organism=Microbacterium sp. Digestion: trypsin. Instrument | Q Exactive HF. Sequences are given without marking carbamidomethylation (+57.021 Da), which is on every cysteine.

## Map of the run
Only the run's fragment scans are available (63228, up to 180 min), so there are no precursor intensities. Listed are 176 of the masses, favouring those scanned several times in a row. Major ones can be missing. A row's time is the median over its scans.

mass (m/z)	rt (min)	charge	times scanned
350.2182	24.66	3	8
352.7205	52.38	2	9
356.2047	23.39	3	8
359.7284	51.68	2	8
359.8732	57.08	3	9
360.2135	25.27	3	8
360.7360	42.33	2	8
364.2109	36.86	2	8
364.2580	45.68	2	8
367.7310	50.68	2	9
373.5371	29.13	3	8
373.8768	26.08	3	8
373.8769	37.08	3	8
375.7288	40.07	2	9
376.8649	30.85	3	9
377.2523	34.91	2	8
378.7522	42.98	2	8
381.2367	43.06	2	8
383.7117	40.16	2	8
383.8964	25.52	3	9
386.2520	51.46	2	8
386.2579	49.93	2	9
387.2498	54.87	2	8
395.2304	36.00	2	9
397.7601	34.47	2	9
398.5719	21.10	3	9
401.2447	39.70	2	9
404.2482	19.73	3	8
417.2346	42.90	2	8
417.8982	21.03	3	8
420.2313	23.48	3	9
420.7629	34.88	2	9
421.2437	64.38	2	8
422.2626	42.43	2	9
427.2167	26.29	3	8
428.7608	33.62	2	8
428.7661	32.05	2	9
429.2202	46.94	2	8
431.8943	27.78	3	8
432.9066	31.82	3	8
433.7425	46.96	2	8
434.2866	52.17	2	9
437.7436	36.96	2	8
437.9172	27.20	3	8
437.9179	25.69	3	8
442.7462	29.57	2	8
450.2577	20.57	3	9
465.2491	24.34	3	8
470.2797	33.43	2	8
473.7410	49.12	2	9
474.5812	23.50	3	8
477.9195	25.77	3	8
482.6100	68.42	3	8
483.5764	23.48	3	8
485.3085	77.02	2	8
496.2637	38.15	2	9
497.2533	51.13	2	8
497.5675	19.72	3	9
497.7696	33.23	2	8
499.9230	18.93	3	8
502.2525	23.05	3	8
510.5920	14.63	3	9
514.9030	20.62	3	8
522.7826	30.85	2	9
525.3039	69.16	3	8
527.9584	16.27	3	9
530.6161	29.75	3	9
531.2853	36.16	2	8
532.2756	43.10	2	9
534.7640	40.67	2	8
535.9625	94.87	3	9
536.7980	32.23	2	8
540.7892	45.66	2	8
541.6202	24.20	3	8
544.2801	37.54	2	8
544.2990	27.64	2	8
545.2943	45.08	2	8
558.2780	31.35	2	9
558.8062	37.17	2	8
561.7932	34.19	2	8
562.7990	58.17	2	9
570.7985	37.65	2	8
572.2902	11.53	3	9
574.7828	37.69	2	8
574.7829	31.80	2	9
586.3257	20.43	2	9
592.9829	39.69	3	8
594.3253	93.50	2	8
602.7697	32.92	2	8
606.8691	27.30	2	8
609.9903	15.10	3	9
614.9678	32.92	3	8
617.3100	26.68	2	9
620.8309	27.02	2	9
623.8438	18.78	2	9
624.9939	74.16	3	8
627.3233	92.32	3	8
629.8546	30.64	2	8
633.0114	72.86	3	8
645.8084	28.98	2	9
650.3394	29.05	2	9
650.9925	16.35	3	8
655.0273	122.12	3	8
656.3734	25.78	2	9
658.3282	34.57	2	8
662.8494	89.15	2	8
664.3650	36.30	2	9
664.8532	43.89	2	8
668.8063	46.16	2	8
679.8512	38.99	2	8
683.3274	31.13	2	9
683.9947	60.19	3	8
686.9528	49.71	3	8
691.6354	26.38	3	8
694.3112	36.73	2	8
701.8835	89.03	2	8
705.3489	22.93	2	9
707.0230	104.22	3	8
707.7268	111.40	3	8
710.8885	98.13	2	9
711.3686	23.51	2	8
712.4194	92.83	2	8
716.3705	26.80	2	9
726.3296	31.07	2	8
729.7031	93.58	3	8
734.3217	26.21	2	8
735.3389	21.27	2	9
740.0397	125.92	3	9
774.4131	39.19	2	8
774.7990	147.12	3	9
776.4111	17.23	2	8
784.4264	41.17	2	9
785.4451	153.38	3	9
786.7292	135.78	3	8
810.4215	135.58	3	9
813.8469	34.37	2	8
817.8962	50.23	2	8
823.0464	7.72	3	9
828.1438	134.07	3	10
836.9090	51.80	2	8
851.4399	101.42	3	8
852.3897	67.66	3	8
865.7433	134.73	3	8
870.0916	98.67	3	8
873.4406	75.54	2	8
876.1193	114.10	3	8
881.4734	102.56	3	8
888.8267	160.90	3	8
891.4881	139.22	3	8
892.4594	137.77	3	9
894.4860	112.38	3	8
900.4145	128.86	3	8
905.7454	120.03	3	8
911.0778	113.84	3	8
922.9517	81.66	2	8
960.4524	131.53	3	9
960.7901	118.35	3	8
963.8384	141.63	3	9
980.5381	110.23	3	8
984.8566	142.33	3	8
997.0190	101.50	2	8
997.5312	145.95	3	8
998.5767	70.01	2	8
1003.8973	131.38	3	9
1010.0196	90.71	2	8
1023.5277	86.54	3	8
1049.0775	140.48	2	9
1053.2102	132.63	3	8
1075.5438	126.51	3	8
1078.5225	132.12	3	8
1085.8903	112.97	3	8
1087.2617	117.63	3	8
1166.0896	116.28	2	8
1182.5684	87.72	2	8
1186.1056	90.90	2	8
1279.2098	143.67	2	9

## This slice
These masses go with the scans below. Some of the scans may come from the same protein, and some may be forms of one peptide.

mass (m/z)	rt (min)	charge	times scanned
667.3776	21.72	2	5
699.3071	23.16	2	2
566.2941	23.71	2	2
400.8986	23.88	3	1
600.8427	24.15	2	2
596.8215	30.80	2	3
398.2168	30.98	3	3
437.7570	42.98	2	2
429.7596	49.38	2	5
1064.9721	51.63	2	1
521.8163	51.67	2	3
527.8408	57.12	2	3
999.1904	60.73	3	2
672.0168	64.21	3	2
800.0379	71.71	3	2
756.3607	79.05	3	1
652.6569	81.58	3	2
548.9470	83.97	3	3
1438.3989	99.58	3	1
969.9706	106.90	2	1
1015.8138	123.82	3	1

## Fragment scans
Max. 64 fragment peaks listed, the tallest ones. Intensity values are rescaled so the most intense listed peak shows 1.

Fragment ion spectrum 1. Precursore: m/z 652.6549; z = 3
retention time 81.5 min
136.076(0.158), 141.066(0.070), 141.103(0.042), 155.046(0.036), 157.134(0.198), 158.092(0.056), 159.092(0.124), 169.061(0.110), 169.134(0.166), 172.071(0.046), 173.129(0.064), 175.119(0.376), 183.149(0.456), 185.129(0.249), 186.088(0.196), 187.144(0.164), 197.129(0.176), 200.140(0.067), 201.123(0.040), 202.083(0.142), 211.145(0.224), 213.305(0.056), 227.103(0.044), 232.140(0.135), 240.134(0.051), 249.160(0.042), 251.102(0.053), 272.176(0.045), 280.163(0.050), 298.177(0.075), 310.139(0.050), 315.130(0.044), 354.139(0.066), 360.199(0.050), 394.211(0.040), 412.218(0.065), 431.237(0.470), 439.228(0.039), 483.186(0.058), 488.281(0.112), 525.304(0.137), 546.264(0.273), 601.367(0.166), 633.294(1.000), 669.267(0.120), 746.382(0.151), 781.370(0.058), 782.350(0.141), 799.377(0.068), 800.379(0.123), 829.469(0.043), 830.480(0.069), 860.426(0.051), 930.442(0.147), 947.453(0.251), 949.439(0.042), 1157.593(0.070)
Assigned peaks: 175.119: y1 +R; 232.140: y2 +G; 360.199: y3 +Q; 431.237: y4 +A; 546.264: y5 +D; 633.294: y6 +S; 746.382: y7 +L; 860.426: y8 +N; 947.453: y9 +S; 1157.593: y11 +PL; 186.088: b2 +AN; 799.377: b7; 169.061: b2-NH3; 354.139: b4-NH3; 483.186: b5-NH3; 669.267: b6-NH3; 781.370: b7-H2O; 782.350: b7-NH3; 158.092: a2; 172.071: internal NG; 173.129: internal LS-CO; 183.149: internal LP-CO; 201.123: internal LS; 202.083: internal SN; 211.145: internal LP; 298.177: internal PLS; 315.130: internal GQE; 412.218: internal PLSN; 525.304: internal PLSNL; 159.092: Imm-W
Candidates, best first:
#1 ANGQEWLPLSNLSDAQGR (very strong)
From: Multifunctional oxoglutarate decarboxylase/oxoglutarate dehydrogenase thiamine pyrophosphate-binding subunit/dihydrolipoyllysine-residue succinyltransferase subunit (NMQ05_11185, A0ACD4B2P6, Microbacterium maritypicum)

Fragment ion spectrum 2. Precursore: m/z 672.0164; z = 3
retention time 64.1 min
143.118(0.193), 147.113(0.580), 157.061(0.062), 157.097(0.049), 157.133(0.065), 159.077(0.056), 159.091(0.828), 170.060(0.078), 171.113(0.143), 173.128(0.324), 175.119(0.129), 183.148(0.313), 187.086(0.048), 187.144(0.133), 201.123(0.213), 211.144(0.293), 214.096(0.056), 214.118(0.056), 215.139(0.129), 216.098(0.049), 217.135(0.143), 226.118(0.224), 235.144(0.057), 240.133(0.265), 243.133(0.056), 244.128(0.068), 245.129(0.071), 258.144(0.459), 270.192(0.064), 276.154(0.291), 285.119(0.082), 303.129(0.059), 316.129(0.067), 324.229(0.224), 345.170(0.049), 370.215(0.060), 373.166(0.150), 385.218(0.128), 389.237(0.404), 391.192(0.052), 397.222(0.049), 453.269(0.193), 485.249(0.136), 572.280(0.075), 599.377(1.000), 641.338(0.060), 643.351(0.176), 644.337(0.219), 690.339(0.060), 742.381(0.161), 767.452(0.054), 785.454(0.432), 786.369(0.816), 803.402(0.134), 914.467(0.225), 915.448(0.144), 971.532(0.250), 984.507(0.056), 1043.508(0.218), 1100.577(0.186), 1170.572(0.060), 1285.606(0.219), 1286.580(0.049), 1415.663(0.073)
Assigned peaks: 147.113: y1 +K; 276.154: y2 +E; 389.237: y3 +L; 599.377: y5 +PI; 785.454: y6 +W; 971.532: y7 +W; 1100.577: y8 +E; 214.118: b2 +VN; 370.215: b3 +R; 485.249: b4 +D; 572.280: b5 +S; 786.369: b7 +VD; 914.467: b8 +K; 1043.508: b9 +E; 1415.663: b11 +WW; 258.144: y2-H2O; 767.452: y6-H2O; 183.148: internal PI-CO; 211.144: internal PI; 215.139: internal LE-CO; 243.133: internal LE; 244.128: internal DK; 316.129: internal EW; 324.229: internal PIL; 345.170: internal WW-CO; 373.166: internal WW; 397.222: internal WPI; 453.269: internal PILE; 159.091: Imm-W
Candidates, best first:
#1 VNRDSVDKEWWPILEK (very strong)
From: Multifunctional oxoglutarate decarboxylase/oxoglutarate dehydrogenase thiamine pyrophosphate-binding subunit/dihydrolipoyllysine-residue succinyltransferase subunit (NMQ05_11185, A0ACD4B2P6, Microbacterium maritypicum)
Further peaks fit a co-eluting peptide: VTGGSITLDGEELTHLSER, charge 3, m/z 672.01; its peaks: 175.119: y1; 201.123: b2; 391.192: y3; 641.338: y5; 742.381: y6; 984.507: y8; 1170.572: y10; 1285.606: y11

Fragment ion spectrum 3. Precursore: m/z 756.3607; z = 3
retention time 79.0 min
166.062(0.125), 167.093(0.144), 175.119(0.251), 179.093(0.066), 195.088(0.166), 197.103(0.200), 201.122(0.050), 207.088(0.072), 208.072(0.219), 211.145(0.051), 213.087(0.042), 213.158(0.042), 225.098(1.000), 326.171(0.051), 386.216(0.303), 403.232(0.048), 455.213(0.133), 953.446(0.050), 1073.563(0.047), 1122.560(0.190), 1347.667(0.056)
Assigned peaks: 175.119: y1 +R; 403.232: y3 +LD; 1122.560: y9; 225.098: b2 +SH; 207.088: b2-H2O; 197.103: a2; 167.093: internal HG-CO; 195.088: internal HG; 213.087: internal PD; 326.171: internal PDL; 455.213: internal PDLE
Candidates, best first:
#1 SHPDLEIESHGLTFWDLDR (weak)
From: Multifunctional oxoglutarate decarboxylase/oxoglutarate dehydrogenase thiamine pyrophosphate-binding subunit/dihydrolipoyllysine-residue succinyltransferase subunit (NMQ05_11185, A0ACD4B2P6, Microbacterium maritypicum), if the peptide is right

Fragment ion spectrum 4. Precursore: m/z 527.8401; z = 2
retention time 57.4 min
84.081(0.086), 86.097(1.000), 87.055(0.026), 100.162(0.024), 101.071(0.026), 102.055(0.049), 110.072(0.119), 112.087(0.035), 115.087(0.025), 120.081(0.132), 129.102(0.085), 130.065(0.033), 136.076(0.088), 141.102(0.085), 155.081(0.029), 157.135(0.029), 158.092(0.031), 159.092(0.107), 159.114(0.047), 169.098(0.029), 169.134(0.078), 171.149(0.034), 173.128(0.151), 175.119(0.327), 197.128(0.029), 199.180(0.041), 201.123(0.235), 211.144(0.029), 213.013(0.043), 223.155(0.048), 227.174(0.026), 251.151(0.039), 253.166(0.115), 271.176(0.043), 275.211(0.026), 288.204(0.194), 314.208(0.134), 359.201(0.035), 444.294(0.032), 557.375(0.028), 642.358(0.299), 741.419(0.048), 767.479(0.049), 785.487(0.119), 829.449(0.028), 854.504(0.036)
Assigned peaks: 175.119: y1 +R; 288.204: y2 +L; 444.294: y4 +GV; 557.375: y5 +L; 785.487: y7 +DI; 767.479: b7; 158.092: y1-NH3; 271.176: y2-NH3; 253.166: b2-NH3; 199.180: internal IL-CO; 227.174: internal IL; 86.097: Imm-L/I; 112.087: Imm-R-NH3
Candidates, best first:
#1 LRDILGVLR (very strong)
From: Multifunctional oxoglutarate decarboxylase/oxoglutarate dehydrogenase thiamine pyrophosphate-binding subunit/dihydrolipoyllysine-residue succinyltransferase subunit (NMQ05_11185, A0ACD4B2P6, Microbacterium maritypicum)

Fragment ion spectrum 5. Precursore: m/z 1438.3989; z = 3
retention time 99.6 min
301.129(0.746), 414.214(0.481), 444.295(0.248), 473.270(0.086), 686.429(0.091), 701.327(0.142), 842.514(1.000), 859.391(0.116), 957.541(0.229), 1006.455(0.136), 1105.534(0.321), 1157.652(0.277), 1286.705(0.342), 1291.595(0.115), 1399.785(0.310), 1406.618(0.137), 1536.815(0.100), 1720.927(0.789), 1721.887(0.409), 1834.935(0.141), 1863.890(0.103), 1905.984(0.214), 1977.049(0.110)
Assigned peaks: 444.295: y4; 686.429: y6 +LE; 842.514: y8 +GV; 957.541: y9 +D; 1157.652: y11 +TV; 1286.705: y12 +E; 1399.785: y13 +L; 1720.927: y16 +PSH; 1905.984: y18 +AN; 1977.049: y19 +A; 301.129: b2 +YH; 414.214: b3 +L; 701.327: b6 +GTE; 859.391: b8 +GT; 1006.455: b9 +F; 1105.534: b10 +V; 1291.595: b12 +AD; 1406.618: b13 +D; 1863.890: b17
Candidates, best first:
#1 YHLGTEGTFVADDKSELPVYLAANPSHLETVDGVLEGIVR selected as M+1 (moderate)
#2 YHLGTEGTFVADDQSELPVYLAANPSHLETVDGVLEGIVR selected as M+1 (very weak)
#3 YHLGTEGTFVADDKSELPVYLAAN[Deamidated]PSHLETVDGVLEGIVR (very weak)
From: Multifunctional oxoglutarate decarboxylase/oxoglutarate dehydrogenase thiamine pyrophosphate-binding subunit/dihydrolipoyllysine-residue succinyltransferase subunit (NMQ05_11185, A0ACD4B2P6, Microbacterium maritypicum)

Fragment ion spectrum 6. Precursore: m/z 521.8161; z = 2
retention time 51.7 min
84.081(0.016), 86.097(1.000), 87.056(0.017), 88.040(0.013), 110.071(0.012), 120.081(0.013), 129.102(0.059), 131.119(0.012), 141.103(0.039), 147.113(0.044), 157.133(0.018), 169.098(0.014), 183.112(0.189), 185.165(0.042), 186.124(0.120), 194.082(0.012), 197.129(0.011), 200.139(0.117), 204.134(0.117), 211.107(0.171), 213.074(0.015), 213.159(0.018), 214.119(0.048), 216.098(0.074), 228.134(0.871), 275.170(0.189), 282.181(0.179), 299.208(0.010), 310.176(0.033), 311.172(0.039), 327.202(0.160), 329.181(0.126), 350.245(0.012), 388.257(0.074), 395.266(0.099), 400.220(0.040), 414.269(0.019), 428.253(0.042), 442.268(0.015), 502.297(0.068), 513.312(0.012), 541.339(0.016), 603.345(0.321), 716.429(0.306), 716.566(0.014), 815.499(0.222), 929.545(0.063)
Assigned peaks: 147.113: y1 +K; 204.134: y2 +G; 275.170: y3 +A; 388.257: y4 +I; 502.297: y5 +N; 603.345: y6 +T; 716.429: y7 +L; 815.499: y8 +V; 929.545: y9 +N; 228.134: b2 +LN; 327.202: b3 +V; 541.339: b5 +LT; 129.102: y1-H2O; 186.124: y2-H2O; 211.107: b2-NH3; 310.176: b3-NH3; 200.139: a2; 299.208: a3; 185.165: internal VL-CO; 213.159: internal VL; 214.119: internal NV; 216.098: internal TN; 311.172: internal LTN-H2O; 329.181: internal LTN; 400.220: internal TNIA; 428.253: internal NVLT; 442.268: internal LTNI; 84.081: Imm-K-NH3; 86.097: Imm-L/I; 87.056: Imm-N
Candidates, best first:
#1 LNVLTNIAGK (very strong)
From: Multifunctional oxoglutarate decarboxylase/oxoglutarate dehydrogenase thiamine pyrophosphate-binding subunit/dihydrolipoyllysine-residue succinyltransferase subunit (NMQ05_11185, A0ACD4B2P6, Microbacterium maritypicum)

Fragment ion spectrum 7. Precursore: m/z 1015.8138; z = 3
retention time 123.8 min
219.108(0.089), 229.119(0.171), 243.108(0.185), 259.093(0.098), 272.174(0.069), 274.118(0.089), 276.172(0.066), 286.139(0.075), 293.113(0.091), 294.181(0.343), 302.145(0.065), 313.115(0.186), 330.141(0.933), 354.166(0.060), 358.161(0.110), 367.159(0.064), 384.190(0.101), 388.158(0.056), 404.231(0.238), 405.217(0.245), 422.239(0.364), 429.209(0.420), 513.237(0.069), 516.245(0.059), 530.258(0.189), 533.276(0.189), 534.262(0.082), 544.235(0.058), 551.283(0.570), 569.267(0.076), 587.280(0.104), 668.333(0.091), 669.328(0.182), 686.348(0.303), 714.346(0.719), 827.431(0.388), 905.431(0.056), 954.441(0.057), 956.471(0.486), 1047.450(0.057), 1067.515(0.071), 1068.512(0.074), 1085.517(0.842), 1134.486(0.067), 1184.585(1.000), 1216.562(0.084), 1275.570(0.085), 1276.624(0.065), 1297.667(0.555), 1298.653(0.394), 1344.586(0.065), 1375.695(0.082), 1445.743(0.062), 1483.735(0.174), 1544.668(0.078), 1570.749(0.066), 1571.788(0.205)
Assigned peaks: 294.181: y2 +FK; 422.239: y3 +Q; 551.283: y4 +E; 714.346: y5 +Y; 827.431: y6 +L; 956.471: y7 +E; 1085.517: y8 +E; 1184.585: y9 +V; 1297.667: y10 +L; 1483.735: y11 +W; 330.141: b3 +SNQ; 429.209: b4 +V; 530.258: b5 +T; 587.280: b6 +G; 686.348: b7 +V; 276.172: y2-H2O; 404.231: y3-H2O; 405.217: y3-NH3; 533.276: y4-H2O; 534.262: y4-NH3; 1067.515: y8-H2O; 313.115: b3-NH3; 569.267: b6-H2O; 668.333: b7-H2O; 669.328: b7-NH3; 1344.586: b15-NH3; 1544.668: b17-H2O; 302.145: a3; 229.119: internal VE; 243.108: internal NQ; 259.093: internal EE; 274.118: internal SW; 293.113: internal YE; 358.161: internal VEE; 1068.512: y8-H2O isotope
Candidates, best first:
#1 SNQVTGVNGDGGFGANSWLVEELYEQFK (very strong)
From: Multifunctional oxoglutarate decarboxylase/oxoglutarate dehydrogenase thiamine pyrophosphate-binding subunit/dihydrolipoyllysine-residue succinyltransferase subunit (NMQ05_11185, A0ACD4B2P6, Microbacterium maritypicum)

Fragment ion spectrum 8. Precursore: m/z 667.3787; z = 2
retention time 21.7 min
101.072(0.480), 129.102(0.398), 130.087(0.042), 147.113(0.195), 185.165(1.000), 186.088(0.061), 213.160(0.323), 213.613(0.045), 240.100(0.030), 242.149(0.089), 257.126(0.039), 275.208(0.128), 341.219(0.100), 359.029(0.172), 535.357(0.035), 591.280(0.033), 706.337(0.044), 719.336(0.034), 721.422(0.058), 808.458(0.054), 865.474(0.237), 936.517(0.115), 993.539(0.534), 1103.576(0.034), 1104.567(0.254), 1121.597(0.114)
Assigned peaks: 147.113: y1 +K; 275.208: y2 +K; 535.357: y4 +FL; 721.422: y6 +GE; 808.458: y7 +S; 865.474: y8 +G; 936.517: y9 +A; 993.539: y10 +G; 1121.597: y11 +Q; 213.160: b2 +VI; 341.219: b3 +Q; 129.102: y1-H2O; 130.087: y1-NH3; 1104.567: y11-NH3; 185.165: a2; 186.088: internal QG; 242.149: internal IQ; 257.126: internal QGA; 101.072: Imm-Q
Candidates, best first:
#1 VIQGAGSGEFLKK (very strong)
From: Multifunctional oxoglutarate decarboxylase/oxoglutarate dehydrogenase thiamine pyrophosphate-binding subunit/dihydrolipoyllysine-residue succinyltransferase subunit (NMQ05_11185, A0ACD4B2P6, Microbacterium maritypicum)

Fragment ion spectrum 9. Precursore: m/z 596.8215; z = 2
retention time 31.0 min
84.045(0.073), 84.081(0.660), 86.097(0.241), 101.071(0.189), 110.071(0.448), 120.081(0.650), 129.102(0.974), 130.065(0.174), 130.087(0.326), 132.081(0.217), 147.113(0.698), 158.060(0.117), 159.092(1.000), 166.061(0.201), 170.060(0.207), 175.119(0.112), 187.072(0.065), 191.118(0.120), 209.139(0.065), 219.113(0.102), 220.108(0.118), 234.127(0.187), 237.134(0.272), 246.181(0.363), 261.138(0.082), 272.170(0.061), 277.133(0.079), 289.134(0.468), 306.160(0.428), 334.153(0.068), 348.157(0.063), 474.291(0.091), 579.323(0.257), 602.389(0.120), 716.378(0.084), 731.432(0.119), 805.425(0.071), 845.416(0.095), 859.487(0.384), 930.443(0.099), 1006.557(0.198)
Assigned peaks: 147.113: y1 +K; 246.181: y2 +V; 474.291: y4 +VE; 602.389: y5 +K; 731.432: y6 +E; 859.487: y7 +Q; 1006.557: y8 +F; 334.153: b2 +WF; 129.102: y1-H2O; 130.087: y1-NH3; 930.443: b7-NH3; 306.160: a2; 84.045: Imm-E-H2O; 84.081: Imm-K-NH3; 101.071: Imm-Q; 120.081: Imm-F; 159.092: Imm-W
Candidates, best first:
#1 WFQEKVEVK (very strong)
From: Multifunctional oxoglutarate decarboxylase/oxoglutarate dehydrogenase thiamine pyrophosphate-binding subunit/dihydrolipoyllysine-residue succinyltransferase subunit (NMQ05_11185, A0ACD4B2P6, Microbacterium maritypicum)

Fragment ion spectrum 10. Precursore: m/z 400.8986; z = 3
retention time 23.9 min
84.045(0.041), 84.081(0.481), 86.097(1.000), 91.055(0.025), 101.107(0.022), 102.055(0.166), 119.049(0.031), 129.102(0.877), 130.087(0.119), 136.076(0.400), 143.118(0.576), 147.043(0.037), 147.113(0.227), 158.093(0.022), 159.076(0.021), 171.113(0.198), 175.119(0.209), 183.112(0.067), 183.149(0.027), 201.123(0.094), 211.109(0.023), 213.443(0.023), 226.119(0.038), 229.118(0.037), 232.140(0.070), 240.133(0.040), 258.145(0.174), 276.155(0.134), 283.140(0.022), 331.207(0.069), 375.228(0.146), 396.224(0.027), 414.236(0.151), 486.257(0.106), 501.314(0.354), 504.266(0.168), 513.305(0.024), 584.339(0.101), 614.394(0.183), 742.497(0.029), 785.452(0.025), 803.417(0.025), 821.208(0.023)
Assigned peaks: 147.113: y1 +K; 276.155: y2 +E; 375.228: y3 +V; 504.266: y4 +E; 803.417: y7 +DAI; 171.113: b2 +AV; 513.305: b5 +KVD; 584.339: b6 +A; 129.102: y1-H2O; 130.087: y1-NH3; 258.145: y2-H2O; 486.257: y4-H2O; 143.118: a2; 201.123: internal EV-CO; 211.109: internal EV-H2O; 229.118: internal EV; 414.236: internal KVDA; 84.045: Imm-E-H2O; 84.081: Imm-K-NH3; 86.097: Imm-L/I; 101.107: Imm-K; 102.055: Imm-E
Candidates, best first:
#1 AVKVDAIEVEK (very strong)

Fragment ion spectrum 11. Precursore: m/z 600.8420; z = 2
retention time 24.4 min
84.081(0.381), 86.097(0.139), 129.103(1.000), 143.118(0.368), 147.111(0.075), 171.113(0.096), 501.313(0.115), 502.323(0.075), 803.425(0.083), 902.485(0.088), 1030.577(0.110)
Same neutral mass as scan 10, in a different charge state and at about the same time. Recurring here: scan 10's b2, y1 and y7.
Assigned peaks: 147.111: y1 +K; 803.425: y7; 902.485: y8 +V; 1030.577: y9 +K; 171.113: b2 +AV; 129.103: y1-H2O; 143.118: a2; 84.081: Imm-K-NH3; 86.097: Imm-L/I
Candidates, best first:
#1 AVKVDAIEVEK (strong)

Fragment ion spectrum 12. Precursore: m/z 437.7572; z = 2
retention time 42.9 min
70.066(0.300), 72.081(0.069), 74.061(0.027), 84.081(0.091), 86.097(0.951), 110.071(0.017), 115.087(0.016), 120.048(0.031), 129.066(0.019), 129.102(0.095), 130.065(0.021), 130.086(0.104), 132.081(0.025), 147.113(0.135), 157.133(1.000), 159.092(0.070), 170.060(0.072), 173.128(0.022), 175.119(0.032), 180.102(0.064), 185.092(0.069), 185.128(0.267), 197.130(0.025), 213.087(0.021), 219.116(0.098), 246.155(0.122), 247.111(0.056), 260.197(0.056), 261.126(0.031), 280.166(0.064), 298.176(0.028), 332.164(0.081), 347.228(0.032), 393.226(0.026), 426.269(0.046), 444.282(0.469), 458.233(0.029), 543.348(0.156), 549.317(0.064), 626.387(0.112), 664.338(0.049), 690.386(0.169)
Assigned peaks: 147.113: y1 +K; 260.197: y2 +I; 347.228: y3 +S; 444.282: y4 +P; 543.348: y5 +V; 690.386: y6 +M[Oxidation]; 185.128: b2 +AL; 332.164: b3 +M[Oxidation]; 129.102: y1-H2O; 130.086: y1-NH3; 426.269: y4-H2O; 626.387: y6-CH4SO; 157.133: a2; 185.092: internal PS; 197.130: internal VP; 219.116: internal M[Oxidation]V-CO; 247.111: internal M[Oxidation]V; 261.126: internal LM[Oxidation]; 280.166: internal PSI-H2O; 298.176: internal PSI; 70.066: Imm-P; 72.081: Imm-V; 84.081: Imm-K-NH3; 86.097: Imm-L/I
Candidates, best first:
#1 ALM[Oxidation]VPSIK (very strong)
From: Multifunctional oxoglutarate decarboxylase/oxoglutarate dehydrogenase thiamine pyrophosphate-binding subunit/dihydrolipoyllysine-residue succinyltransferase subunit (NMQ05_11185, A0ACD4B2P6, Microbacterium maritypicum)

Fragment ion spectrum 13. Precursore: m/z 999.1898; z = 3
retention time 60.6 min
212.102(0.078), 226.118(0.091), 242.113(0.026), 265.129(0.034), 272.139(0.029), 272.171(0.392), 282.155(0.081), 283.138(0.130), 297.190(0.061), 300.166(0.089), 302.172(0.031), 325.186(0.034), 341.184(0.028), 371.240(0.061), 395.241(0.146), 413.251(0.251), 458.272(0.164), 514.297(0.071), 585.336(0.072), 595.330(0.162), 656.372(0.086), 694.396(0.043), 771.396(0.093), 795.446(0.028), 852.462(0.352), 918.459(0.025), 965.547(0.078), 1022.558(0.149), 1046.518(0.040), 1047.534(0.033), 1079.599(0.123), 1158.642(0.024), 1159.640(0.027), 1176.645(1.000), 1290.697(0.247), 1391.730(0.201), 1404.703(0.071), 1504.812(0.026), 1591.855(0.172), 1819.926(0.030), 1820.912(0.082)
Assigned peaks: 272.171: y2 +PR; 371.240: y3 +V; 458.272: y4 +S; 595.330: y5 +H; 694.396: y6 +V; 795.446: y7 +T; 852.462: y8 +G; 965.547: y9 +I; 1022.558: y10 +G; 1079.599: y11 +G; 1176.645: y12 +P; 1290.697: y13 +N; 1391.730: y14 +T; 1504.812: y15 +L; 1591.855: y16 +S; 300.166: b3 +GNK; 413.251: b4 +L; 514.297: b5 +T; 585.336: b6 +A; 656.372: b7 +A; 771.396: b8 +D; 918.459: b9 +F; 1046.518: b10 +Q; 1404.703: b14; 1819.926: b18; 1158.642: y12-H2O; 1159.640: y12-NH3; 282.155: b3-H2O; 283.138: b3-NH3; 395.241: b4-H2O; 212.102: internal NP; 302.172: internal TTV; 325.186: internal PGGI
Candidates, best first:
#1 GNKLTAADFQGTTVSLTNPGGIGTVHSVPR (very strong)
From: Multifunctional oxoglutarate decarboxylase/oxoglutarate dehydrogenase thiamine pyrophosphate-binding subunit/dihydrolipoyllysine-residue succinyltransferase subunit (NMQ05_11185, A0ACD4B2P6, Microbacterium maritypicum)

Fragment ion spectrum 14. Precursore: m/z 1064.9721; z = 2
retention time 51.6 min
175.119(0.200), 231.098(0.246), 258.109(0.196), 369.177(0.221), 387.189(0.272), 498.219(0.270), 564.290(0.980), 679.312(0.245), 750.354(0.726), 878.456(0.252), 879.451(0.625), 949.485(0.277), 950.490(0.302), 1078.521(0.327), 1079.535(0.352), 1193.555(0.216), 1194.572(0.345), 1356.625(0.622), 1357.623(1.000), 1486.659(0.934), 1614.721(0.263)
Assigned peaks: 175.119: y1 +R; 564.290: y4 +FQN; 679.312: y5 +D; 750.354: y6 +A; 878.456: y7 +K; 949.485: y8 +A; 1078.521: y9 +E; 1193.555: y10 +D; 1356.625: y11 +Y; 387.189: b4; 369.177: b4-H2O; 498.219: b5-H2O; 231.098: internal TE; 258.109: internal EQ; 950.490: y8 isotope; 1357.623: y11 isotope
Candidates, best first:
#1 GDITEQEYDEAKADFQNR (very strong)
From: Multifunctional oxoglutarate decarboxylase/oxoglutarate dehydrogenase thiamine pyrophosphate-binding subunit/dihydrolipoyllysine-residue succinyltransferase subunit (NMQ05_11185, A0ACD4B2P6, Microbacterium maritypicum)

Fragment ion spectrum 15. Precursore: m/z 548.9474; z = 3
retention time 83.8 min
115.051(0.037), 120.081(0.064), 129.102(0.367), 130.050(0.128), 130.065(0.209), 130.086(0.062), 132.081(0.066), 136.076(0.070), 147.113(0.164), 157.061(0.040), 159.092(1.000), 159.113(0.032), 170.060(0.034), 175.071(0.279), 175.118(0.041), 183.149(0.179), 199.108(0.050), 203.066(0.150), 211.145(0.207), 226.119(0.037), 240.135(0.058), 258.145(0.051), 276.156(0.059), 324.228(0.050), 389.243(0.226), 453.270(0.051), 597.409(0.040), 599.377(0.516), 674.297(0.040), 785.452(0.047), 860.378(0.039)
Relative to scan 2, the neutral mass is about 369.21 Da lighter. The peaks in common include scan 2's y1, y2, y3, y5 and y6. Shifted by that mass: that scan's b5 to 203.066 (b2 here), b9 to 674.297 (b6 here).
Assigned peaks: 147.113: y1 +K; 276.156: y2 +E; 389.243: y3 +L; 599.377: y5 +PI; 785.452: y6 +W; 203.066: b2 +DS; 674.297: b6; 860.378: b7 +W; 129.102: y1-H2O; 130.086: y1-NH3; 258.145: y2-H2O; 175.071: a2; 183.149: internal PI-CO; 211.145: internal PI; 324.228: internal PIL; 453.270: internal PILE; 159.092: Imm-W
Candidates, best first:
#1 DSVDKEWWPILEK (very strong)
From: Multifunctional oxoglutarate decarboxylase/oxoglutarate dehydrogenase thiamine pyrophosphate-binding subunit/dihydrolipoyllysine-residue succinyltransferase subunit (NMQ05_11185, A0ACD4B2P6, Microbacterium maritypicum)

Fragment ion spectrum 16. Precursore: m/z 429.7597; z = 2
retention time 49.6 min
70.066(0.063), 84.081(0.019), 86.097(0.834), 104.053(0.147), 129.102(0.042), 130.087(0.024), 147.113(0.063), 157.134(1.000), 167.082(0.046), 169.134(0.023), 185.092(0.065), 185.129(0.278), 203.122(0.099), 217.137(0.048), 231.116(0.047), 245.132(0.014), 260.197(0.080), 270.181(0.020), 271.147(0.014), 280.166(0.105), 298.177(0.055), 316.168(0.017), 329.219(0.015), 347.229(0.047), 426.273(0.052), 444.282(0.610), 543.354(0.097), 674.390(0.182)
Relative to scan 12, the neutral mass is about 16.00 Da lighter. The peaks in common include scan 12's b2, y1, y2, y3, y4 and y5. Shifted by that mass: scan 12's b3 to 316.168, y6 to 674.390.
Assigned peaks: 147.113: y1 +K; 260.197: y2 +I; 347.229: y3 +S; 444.282: y4 +P; 543.354: y5 +V; 674.390: y6 +M; 185.129: b2 +AL; 316.168: b3 +M; 129.102: y1-H2O; 130.087: y1-NH3; 329.219: y3-H2O; 426.273: y4-H2O; 157.134: a2; 167.082: internal PS-H2O; 185.092: internal PS; 203.122: internal MV-CO; 217.137: internal LM-CO; 231.116: internal MV; 245.132: internal LM; 280.166: internal PSI-H2O; 298.177: internal PSI; 70.066: Imm-P; 84.081: Imm-K-NH3; 86.097: Imm-L/I; 104.053: Imm-M
Candidates, best first:
#1 ALMVPSIK (very strong)
From: Multifunctional oxoglutarate decarboxylase/oxoglutarate dehydrogenase thiamine pyrophosphate-binding subunit/dihydrolipoyllysine-residue succinyltransferase subunit (NMQ05_11185, A0ACD4B2P6, Microbacterium maritypicum)

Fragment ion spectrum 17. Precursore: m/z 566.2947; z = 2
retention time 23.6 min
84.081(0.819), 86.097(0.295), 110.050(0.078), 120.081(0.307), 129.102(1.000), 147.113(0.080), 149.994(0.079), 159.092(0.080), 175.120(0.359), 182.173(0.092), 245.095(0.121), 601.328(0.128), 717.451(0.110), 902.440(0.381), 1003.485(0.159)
Assigned peaks: 175.120: y1 +R; 601.328: y5; 902.440: y7 +WD; 1003.485: y8 +T; 84.081: Imm-K-NH3; 86.097: Imm-L/I; 159.092: Imm-W
Candidates, best first:
#1 KTWDSLPER (very strong)
From: Dihydrofolate reductase (F6W70_06995, A0AAD3X4K2, Microbacterium maritypicum)

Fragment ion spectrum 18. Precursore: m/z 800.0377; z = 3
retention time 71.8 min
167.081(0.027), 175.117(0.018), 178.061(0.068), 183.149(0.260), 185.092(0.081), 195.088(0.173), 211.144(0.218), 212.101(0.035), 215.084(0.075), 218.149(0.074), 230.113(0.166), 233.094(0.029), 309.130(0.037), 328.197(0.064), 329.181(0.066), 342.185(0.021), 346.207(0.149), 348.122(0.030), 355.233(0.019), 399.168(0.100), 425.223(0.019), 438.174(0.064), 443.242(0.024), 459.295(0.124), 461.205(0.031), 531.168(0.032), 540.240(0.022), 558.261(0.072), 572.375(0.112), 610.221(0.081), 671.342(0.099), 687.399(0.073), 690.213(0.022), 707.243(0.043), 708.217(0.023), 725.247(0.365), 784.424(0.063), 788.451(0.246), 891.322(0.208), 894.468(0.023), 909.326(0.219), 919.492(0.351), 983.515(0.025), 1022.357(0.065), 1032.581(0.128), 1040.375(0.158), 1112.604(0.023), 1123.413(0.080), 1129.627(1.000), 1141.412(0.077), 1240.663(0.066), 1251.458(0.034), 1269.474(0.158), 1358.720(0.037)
Assigned peaks: 218.149: y2 +AK; 346.207: y3 +Q; 459.295: y4 +I; 572.375: y5 +L; 687.399: y6 +D; 788.451: y7 +T; 919.492: y8 +M; 1032.581: y9 +L; 1129.627: y10 +P; 1358.720: y12 +TQ; 195.088: b2 +GH; 309.130: b3 +N; 438.174: b4 +E; 610.221: b6 +GD; 725.247: b7 +D; 909.326: b9 +PS; 1040.375: b10 +M; 1141.412: b11 +T; 1269.474: b12 +Q; 328.197: y3-H2O; 329.181: y3-NH3; 1112.604: y10-NH3; 1240.663: y11-NH3; 707.243: b7-H2O; 708.217: b7-NH3; 891.322: b9-H2O; 1022.357: b10-H2O; 1123.413: b11-H2O; 1251.458: b12-H2O; 167.081: internal PS-H2O; 183.149: internal PL-CO; 185.092: internal PS; 211.144: internal PL; 212.101: internal TQ-H2O; 215.084: internal MT-H2O; 230.113: internal TQ; 233.094: internal MT; 342.185: internal PLM; 348.122: internal MTD; 355.233: internal LIQ; 461.205: internal LMTD; 558.261: internal PLMTD; 671.342: internal PLMTDL
Candidates, best first:
#1 GHNEGDDPSMTQPLMTDLIQAK (very strong)
From: Multifunctional oxoglutarate decarboxylase/oxoglutarate dehydrogenase thiamine pyrophosphate-binding subunit/dihydrolipoyllysine-residue succinyltransferase subunit (NMQ05_11185, A0ACD4B2P6, Microbacterium maritypicum)

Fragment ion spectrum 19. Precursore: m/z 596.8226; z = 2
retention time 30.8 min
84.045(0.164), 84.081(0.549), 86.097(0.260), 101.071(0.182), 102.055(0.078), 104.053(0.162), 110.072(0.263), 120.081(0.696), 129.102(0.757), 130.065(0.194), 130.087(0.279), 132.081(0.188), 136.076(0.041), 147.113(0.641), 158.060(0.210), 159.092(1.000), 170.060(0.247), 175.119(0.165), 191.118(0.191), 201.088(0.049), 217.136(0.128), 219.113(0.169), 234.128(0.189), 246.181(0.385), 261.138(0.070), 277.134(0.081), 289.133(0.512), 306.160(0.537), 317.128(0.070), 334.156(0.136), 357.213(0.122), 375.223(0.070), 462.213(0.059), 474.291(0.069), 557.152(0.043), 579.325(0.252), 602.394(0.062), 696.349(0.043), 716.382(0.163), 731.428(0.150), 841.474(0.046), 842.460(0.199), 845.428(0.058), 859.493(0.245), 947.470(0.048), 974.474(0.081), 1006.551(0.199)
The same precursor as scan 9 and at about the same time. Shared peaks include that scan's b2, y1, y2, y4, y5, y6, y7 and y8.
Assigned peaks: 147.113: y1 +K; 246.181: y2 +V; 375.223: y3 +E; 474.291: y4 +V; 602.394: y5 +K; 731.428: y6 +E; 859.493: y7 +Q; 1006.551: y8 +F; 334.156: b2 +WF; 462.213: b3 +Q; 947.470: b7; 129.102: y1-H2O; 130.087: y1-NH3; 357.213: y3-H2O; 841.474: y7-H2O; 842.460: y7-NH3; 306.160: a2; 84.045: Imm-E-H2O; 84.081: Imm-K-NH3; 101.071: Imm-Q; 102.055: Imm-E; 120.081: Imm-F; 159.092: Imm-W
Candidates, best first:
#1 WFQEKVEVK (very strong)
From: Multifunctional oxoglutarate decarboxylase/oxoglutarate dehydrogenase thiamine pyrophosphate-binding subunit/dihydrolipoyllysine-residue succinyltransferase subunit (NMQ05_11185, A0ACD4B2P6, Microbacterium maritypicum)

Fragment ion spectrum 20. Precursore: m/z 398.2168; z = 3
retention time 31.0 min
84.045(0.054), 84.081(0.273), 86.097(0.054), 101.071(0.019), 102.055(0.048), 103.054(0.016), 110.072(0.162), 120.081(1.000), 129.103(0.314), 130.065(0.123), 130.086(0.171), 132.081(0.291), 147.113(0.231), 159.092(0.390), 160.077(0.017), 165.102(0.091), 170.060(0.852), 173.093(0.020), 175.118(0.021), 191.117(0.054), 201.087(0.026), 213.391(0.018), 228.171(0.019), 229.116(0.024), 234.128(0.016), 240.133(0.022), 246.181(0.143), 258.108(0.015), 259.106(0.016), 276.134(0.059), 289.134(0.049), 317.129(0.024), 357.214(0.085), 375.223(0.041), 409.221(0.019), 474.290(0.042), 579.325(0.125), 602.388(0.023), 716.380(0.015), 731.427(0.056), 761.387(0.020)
The same neutral mass as scan 9, at another charge and at about the same time. The peaks in common include scan 9's y1, y2, y4, y5 and y6.
Assigned peaks: 147.113: y1 +K; 246.181: y2 +V; 375.223: y3 +E; 474.290: y4 +V; 602.388: y5 +K; 731.427: y6 +E; 129.103: y1-H2O; 130.086: y1-NH3; 228.171: y2-H2O; 357.214: y3-H2O; 229.116: internal VE; 258.108: internal QE; 276.134: internal FQ; 84.045: Imm-E-H2O; 84.081: Imm-K-NH3; 101.071: Imm-Q; 102.055: Imm-E; 120.081: Imm-F; 159.092: Imm-W
Candidates, best first:
#1 WFQEKVEVK (very strong)
From: Multifunctional oxoglutarate decarboxylase/oxoglutarate dehydrogenase thiamine pyrophosphate-binding subunit/dihydrolipoyllysine-residue succinyltransferase subunit (NMQ05_11185, A0ACD4B2P6, Microbacterium maritypicum)

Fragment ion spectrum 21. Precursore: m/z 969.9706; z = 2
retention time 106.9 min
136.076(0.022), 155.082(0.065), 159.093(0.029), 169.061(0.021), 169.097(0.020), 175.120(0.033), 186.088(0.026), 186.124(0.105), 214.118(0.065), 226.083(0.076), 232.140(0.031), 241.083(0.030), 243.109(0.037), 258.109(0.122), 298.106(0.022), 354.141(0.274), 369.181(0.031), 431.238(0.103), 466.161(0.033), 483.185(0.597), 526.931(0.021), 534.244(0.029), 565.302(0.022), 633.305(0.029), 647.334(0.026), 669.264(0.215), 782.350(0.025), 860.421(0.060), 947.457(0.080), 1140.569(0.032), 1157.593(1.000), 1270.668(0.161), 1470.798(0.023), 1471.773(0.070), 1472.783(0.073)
Assigned peaks: nothing assigned
Candidates, best first: no confident match

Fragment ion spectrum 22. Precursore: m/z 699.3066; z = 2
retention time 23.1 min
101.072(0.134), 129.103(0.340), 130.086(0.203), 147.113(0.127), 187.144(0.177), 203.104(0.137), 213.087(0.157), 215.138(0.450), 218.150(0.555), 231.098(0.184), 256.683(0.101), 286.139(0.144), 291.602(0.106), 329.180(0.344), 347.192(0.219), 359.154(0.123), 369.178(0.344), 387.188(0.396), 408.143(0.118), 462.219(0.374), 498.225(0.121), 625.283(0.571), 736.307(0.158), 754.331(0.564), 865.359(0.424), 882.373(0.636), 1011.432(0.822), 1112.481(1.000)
Against scan 14, the neutral mass is about 731.33 Da lighter. Shared peaks include that scan's b4. Shifted by that mass: scan 14's y8 to 218.150 (y2 here), y9 to 347.192 (y3 here), y10 to 462.219 (y4 here), y11 to 625.283 (y5 here).
Assigned peaks: 147.113: y1 +K; 218.150: y2 +A; 347.192: y3 +E; 462.219: y4 +D; 625.283: y5 +Y; 754.331: y6 +E; 1011.432: y8 +EQ; 1112.481: y9 +T; 286.139: b3 +GDI; 387.188: b4 +T; 129.103: y1-H2O; 130.086: y1-NH3; 329.180: y3-H2O; 865.359: y7-NH3; 369.178: b4-H2O; 187.144: internal IT-CO; 203.104: internal TE-CO; 213.087: internal TE-H2O; 215.138: internal IT; 231.098: internal TE; 359.154: internal TEQ; 408.143: internal EYD; 101.072: Imm-Q
Candidates, best first:
#1 GDITEQEYDEAK (very strong)
From: Multifunctional oxoglutarate decarboxylase/oxoglutarate dehydrogenase thiamine pyrophosphate-binding subunit/dihydrolipoyllysine-residue succinyltransferase subunit (NMQ05_11185, A0ACD4B2P6, Microbacterium maritypicum)

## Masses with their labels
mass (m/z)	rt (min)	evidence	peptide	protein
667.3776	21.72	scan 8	VIQGAGSGEFLKK	Multifunctional oxoglutarate decarboxylase/oxoglutarate dehydrogenase thiamine pyrophosphate-binding subunit/dihydrolipoyllysine-residue succinyltransferase subunit (A0ACD4B2P6)
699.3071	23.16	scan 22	GDITEQEYDEAK	Multifunctional oxoglutarate decarboxylase/oxoglutarate dehydrogenase thiamine pyrophosphate-binding subunit/dihydrolipoyllysine-residue succinyltransferase subunit (A0ACD4B2P6)
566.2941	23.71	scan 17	KTWDSLPER	Dihydrofolate reductase (A0AAD3X4K2)
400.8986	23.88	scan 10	AVKVDAIEVEK	-
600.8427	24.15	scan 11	AVKVDAIEVEK	-
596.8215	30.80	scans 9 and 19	WFQEKVEVK	Multifunctional oxoglutarate decarboxylase/oxoglutarate dehydrogenase thiamine pyrophosphate-binding subunit/dihydrolipoyllysine-residue succinyltransferase subunit (A0ACD4B2P6)
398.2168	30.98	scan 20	WFQEKVEVK	Multifunctional oxoglutarate decarboxylase/oxoglutarate dehydrogenase thiamine pyrophosphate-binding subunit/dihydrolipoyllysine-residue succinyltransferase subunit (A0ACD4B2P6)
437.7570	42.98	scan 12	ALM[Oxidation]VPSIK	Multifunctional oxoglutarate decarboxylase/oxoglutarate dehydrogenase thiamine pyrophosphate-binding subunit/dihydrolipoyllysine-residue succinyltransferase subunit (A0ACD4B2P6)
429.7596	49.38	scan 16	ALMVPSIK	Multifunctional oxoglutarate decarboxylase/oxoglutarate dehydrogenase thiamine pyrophosphate-binding subunit/dihydrolipoyllysine-residue succinyltransferase subunit (A0ACD4B2P6)
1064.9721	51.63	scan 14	GDITEQEYDEAKADFQNR	Multifunctional oxoglutarate decarboxylase/oxoglutarate dehydrogenase thiamine pyrophosphate-binding subunit/dihydrolipoyllysine-residue succinyltransferase subunit (A0ACD4B2P6)
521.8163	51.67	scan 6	LNVLTNIAGK	Multifunctional oxoglutarate decarboxylase/oxoglutarate dehydrogenase thiamine pyrophosphate-binding subunit/dihydrolipoyllysine-residue succinyltransferase subunit (A0ACD4B2P6)
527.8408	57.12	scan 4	LRDILGVLR	Multifunctional oxoglutarate decarboxylase/oxoglutarate dehydrogenase thiamine pyrophosphate-binding subunit/dihydrolipoyllysine-residue succinyltransferase subunit (A0ACD4B2P6)
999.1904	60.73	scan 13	GNKLTAADFQGTTVSLTNPGGIGTVHSVPR	Multifunctional oxoglutarate decarboxylase/oxoglutarate dehydrogenase thiamine pyrophosphate-binding subunit/dihydrolipoyllysine-residue succinyltransferase subunit (A0ACD4B2P6)
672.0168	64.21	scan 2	VNRDSVDKEWWPILEK	Multifunctional oxoglutarate decarboxylase/oxoglutarate dehydrogenase thiamine pyrophosphate-binding subunit/dihydrolipoyllysine-residue succinyltransferase subunit (A0ACD4B2P6)
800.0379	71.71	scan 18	GHNEGDDPSMTQPLMTDLIQAK	Multifunctional oxoglutarate decarboxylase/oxoglutarate dehydrogenase thiamine pyrophosphate-binding subunit/dihydrolipoyllysine-residue succinyltransferase subunit (A0ACD4B2P6)
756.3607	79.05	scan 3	SHPDLEIESHGLTFWDLDR (uncertain)	Multifunctional oxoglutarate decarboxylase/oxoglutarate dehydrogenase thiamine pyrophosphate-binding subunit/dihydrolipoyllysine-residue succinyltransferase subunit (A0ACD4B2P6), if the peptide is right
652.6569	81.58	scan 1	ANGQEWLPLSNLSDAQGR	Multifunctional oxoglutarate decarboxylase/oxoglutarate dehydrogenase thiamine pyrophosphate-binding subunit/dihydrolipoyllysine-residue succinyltransferase subunit (A0ACD4B2P6)
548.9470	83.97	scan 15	DSVDKEWWPILEK	Multifunctional oxoglutarate decarboxylase/oxoglutarate dehydrogenase thiamine pyrophosphate-binding subunit/dihydrolipoyllysine-residue succinyltransferase subunit (A0ACD4B2P6)
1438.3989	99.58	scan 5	YHLGTEGTFVADDKSELPVYLAANPSHLETVDGVLEGIVR selected as M+1 (uncertain)	Multifunctional oxoglutarate decarboxylase/oxoglutarate dehydrogenase thiamine pyrophosphate-binding subunit/dihydrolipoyllysine-residue succinyltransferase subunit (A0ACD4B2P6)
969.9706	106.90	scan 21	unlabelled	-
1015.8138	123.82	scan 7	SNQVTGVNGDGGFGANSWLVEELYEQFK	Multifunctional oxoglutarate decarboxylase/oxoglutarate dehydrogenase thiamine pyrophosphate-binding subunit/dihydrolipoyllysine-residue succinyltransferase subunit (A0ACD4B2P6)

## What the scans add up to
- Scans 1, 2, 4, 5, 6, 7, 8, 9, 12, 13, 14, 15, 16, 18, 19, 20 and 22: 14 peptides of Multifunctional oxoglutarate decarboxylase/oxoglutarate dehydrogenase thiamine pyrophosphate-binding subunit/dihydrolipoyllysine-residue succinyltransferase subunit (NMQ05_11185, A0ACD4B2P6, Microbacterium maritypicum). These scans cover residues 2-45, 227-234, 257-286, 333-345, 450-458, 480-488, 561-570, 596-635, 757-778, 793-810 and 931-948 of its 1228 residues. Scan 3 may belong here too.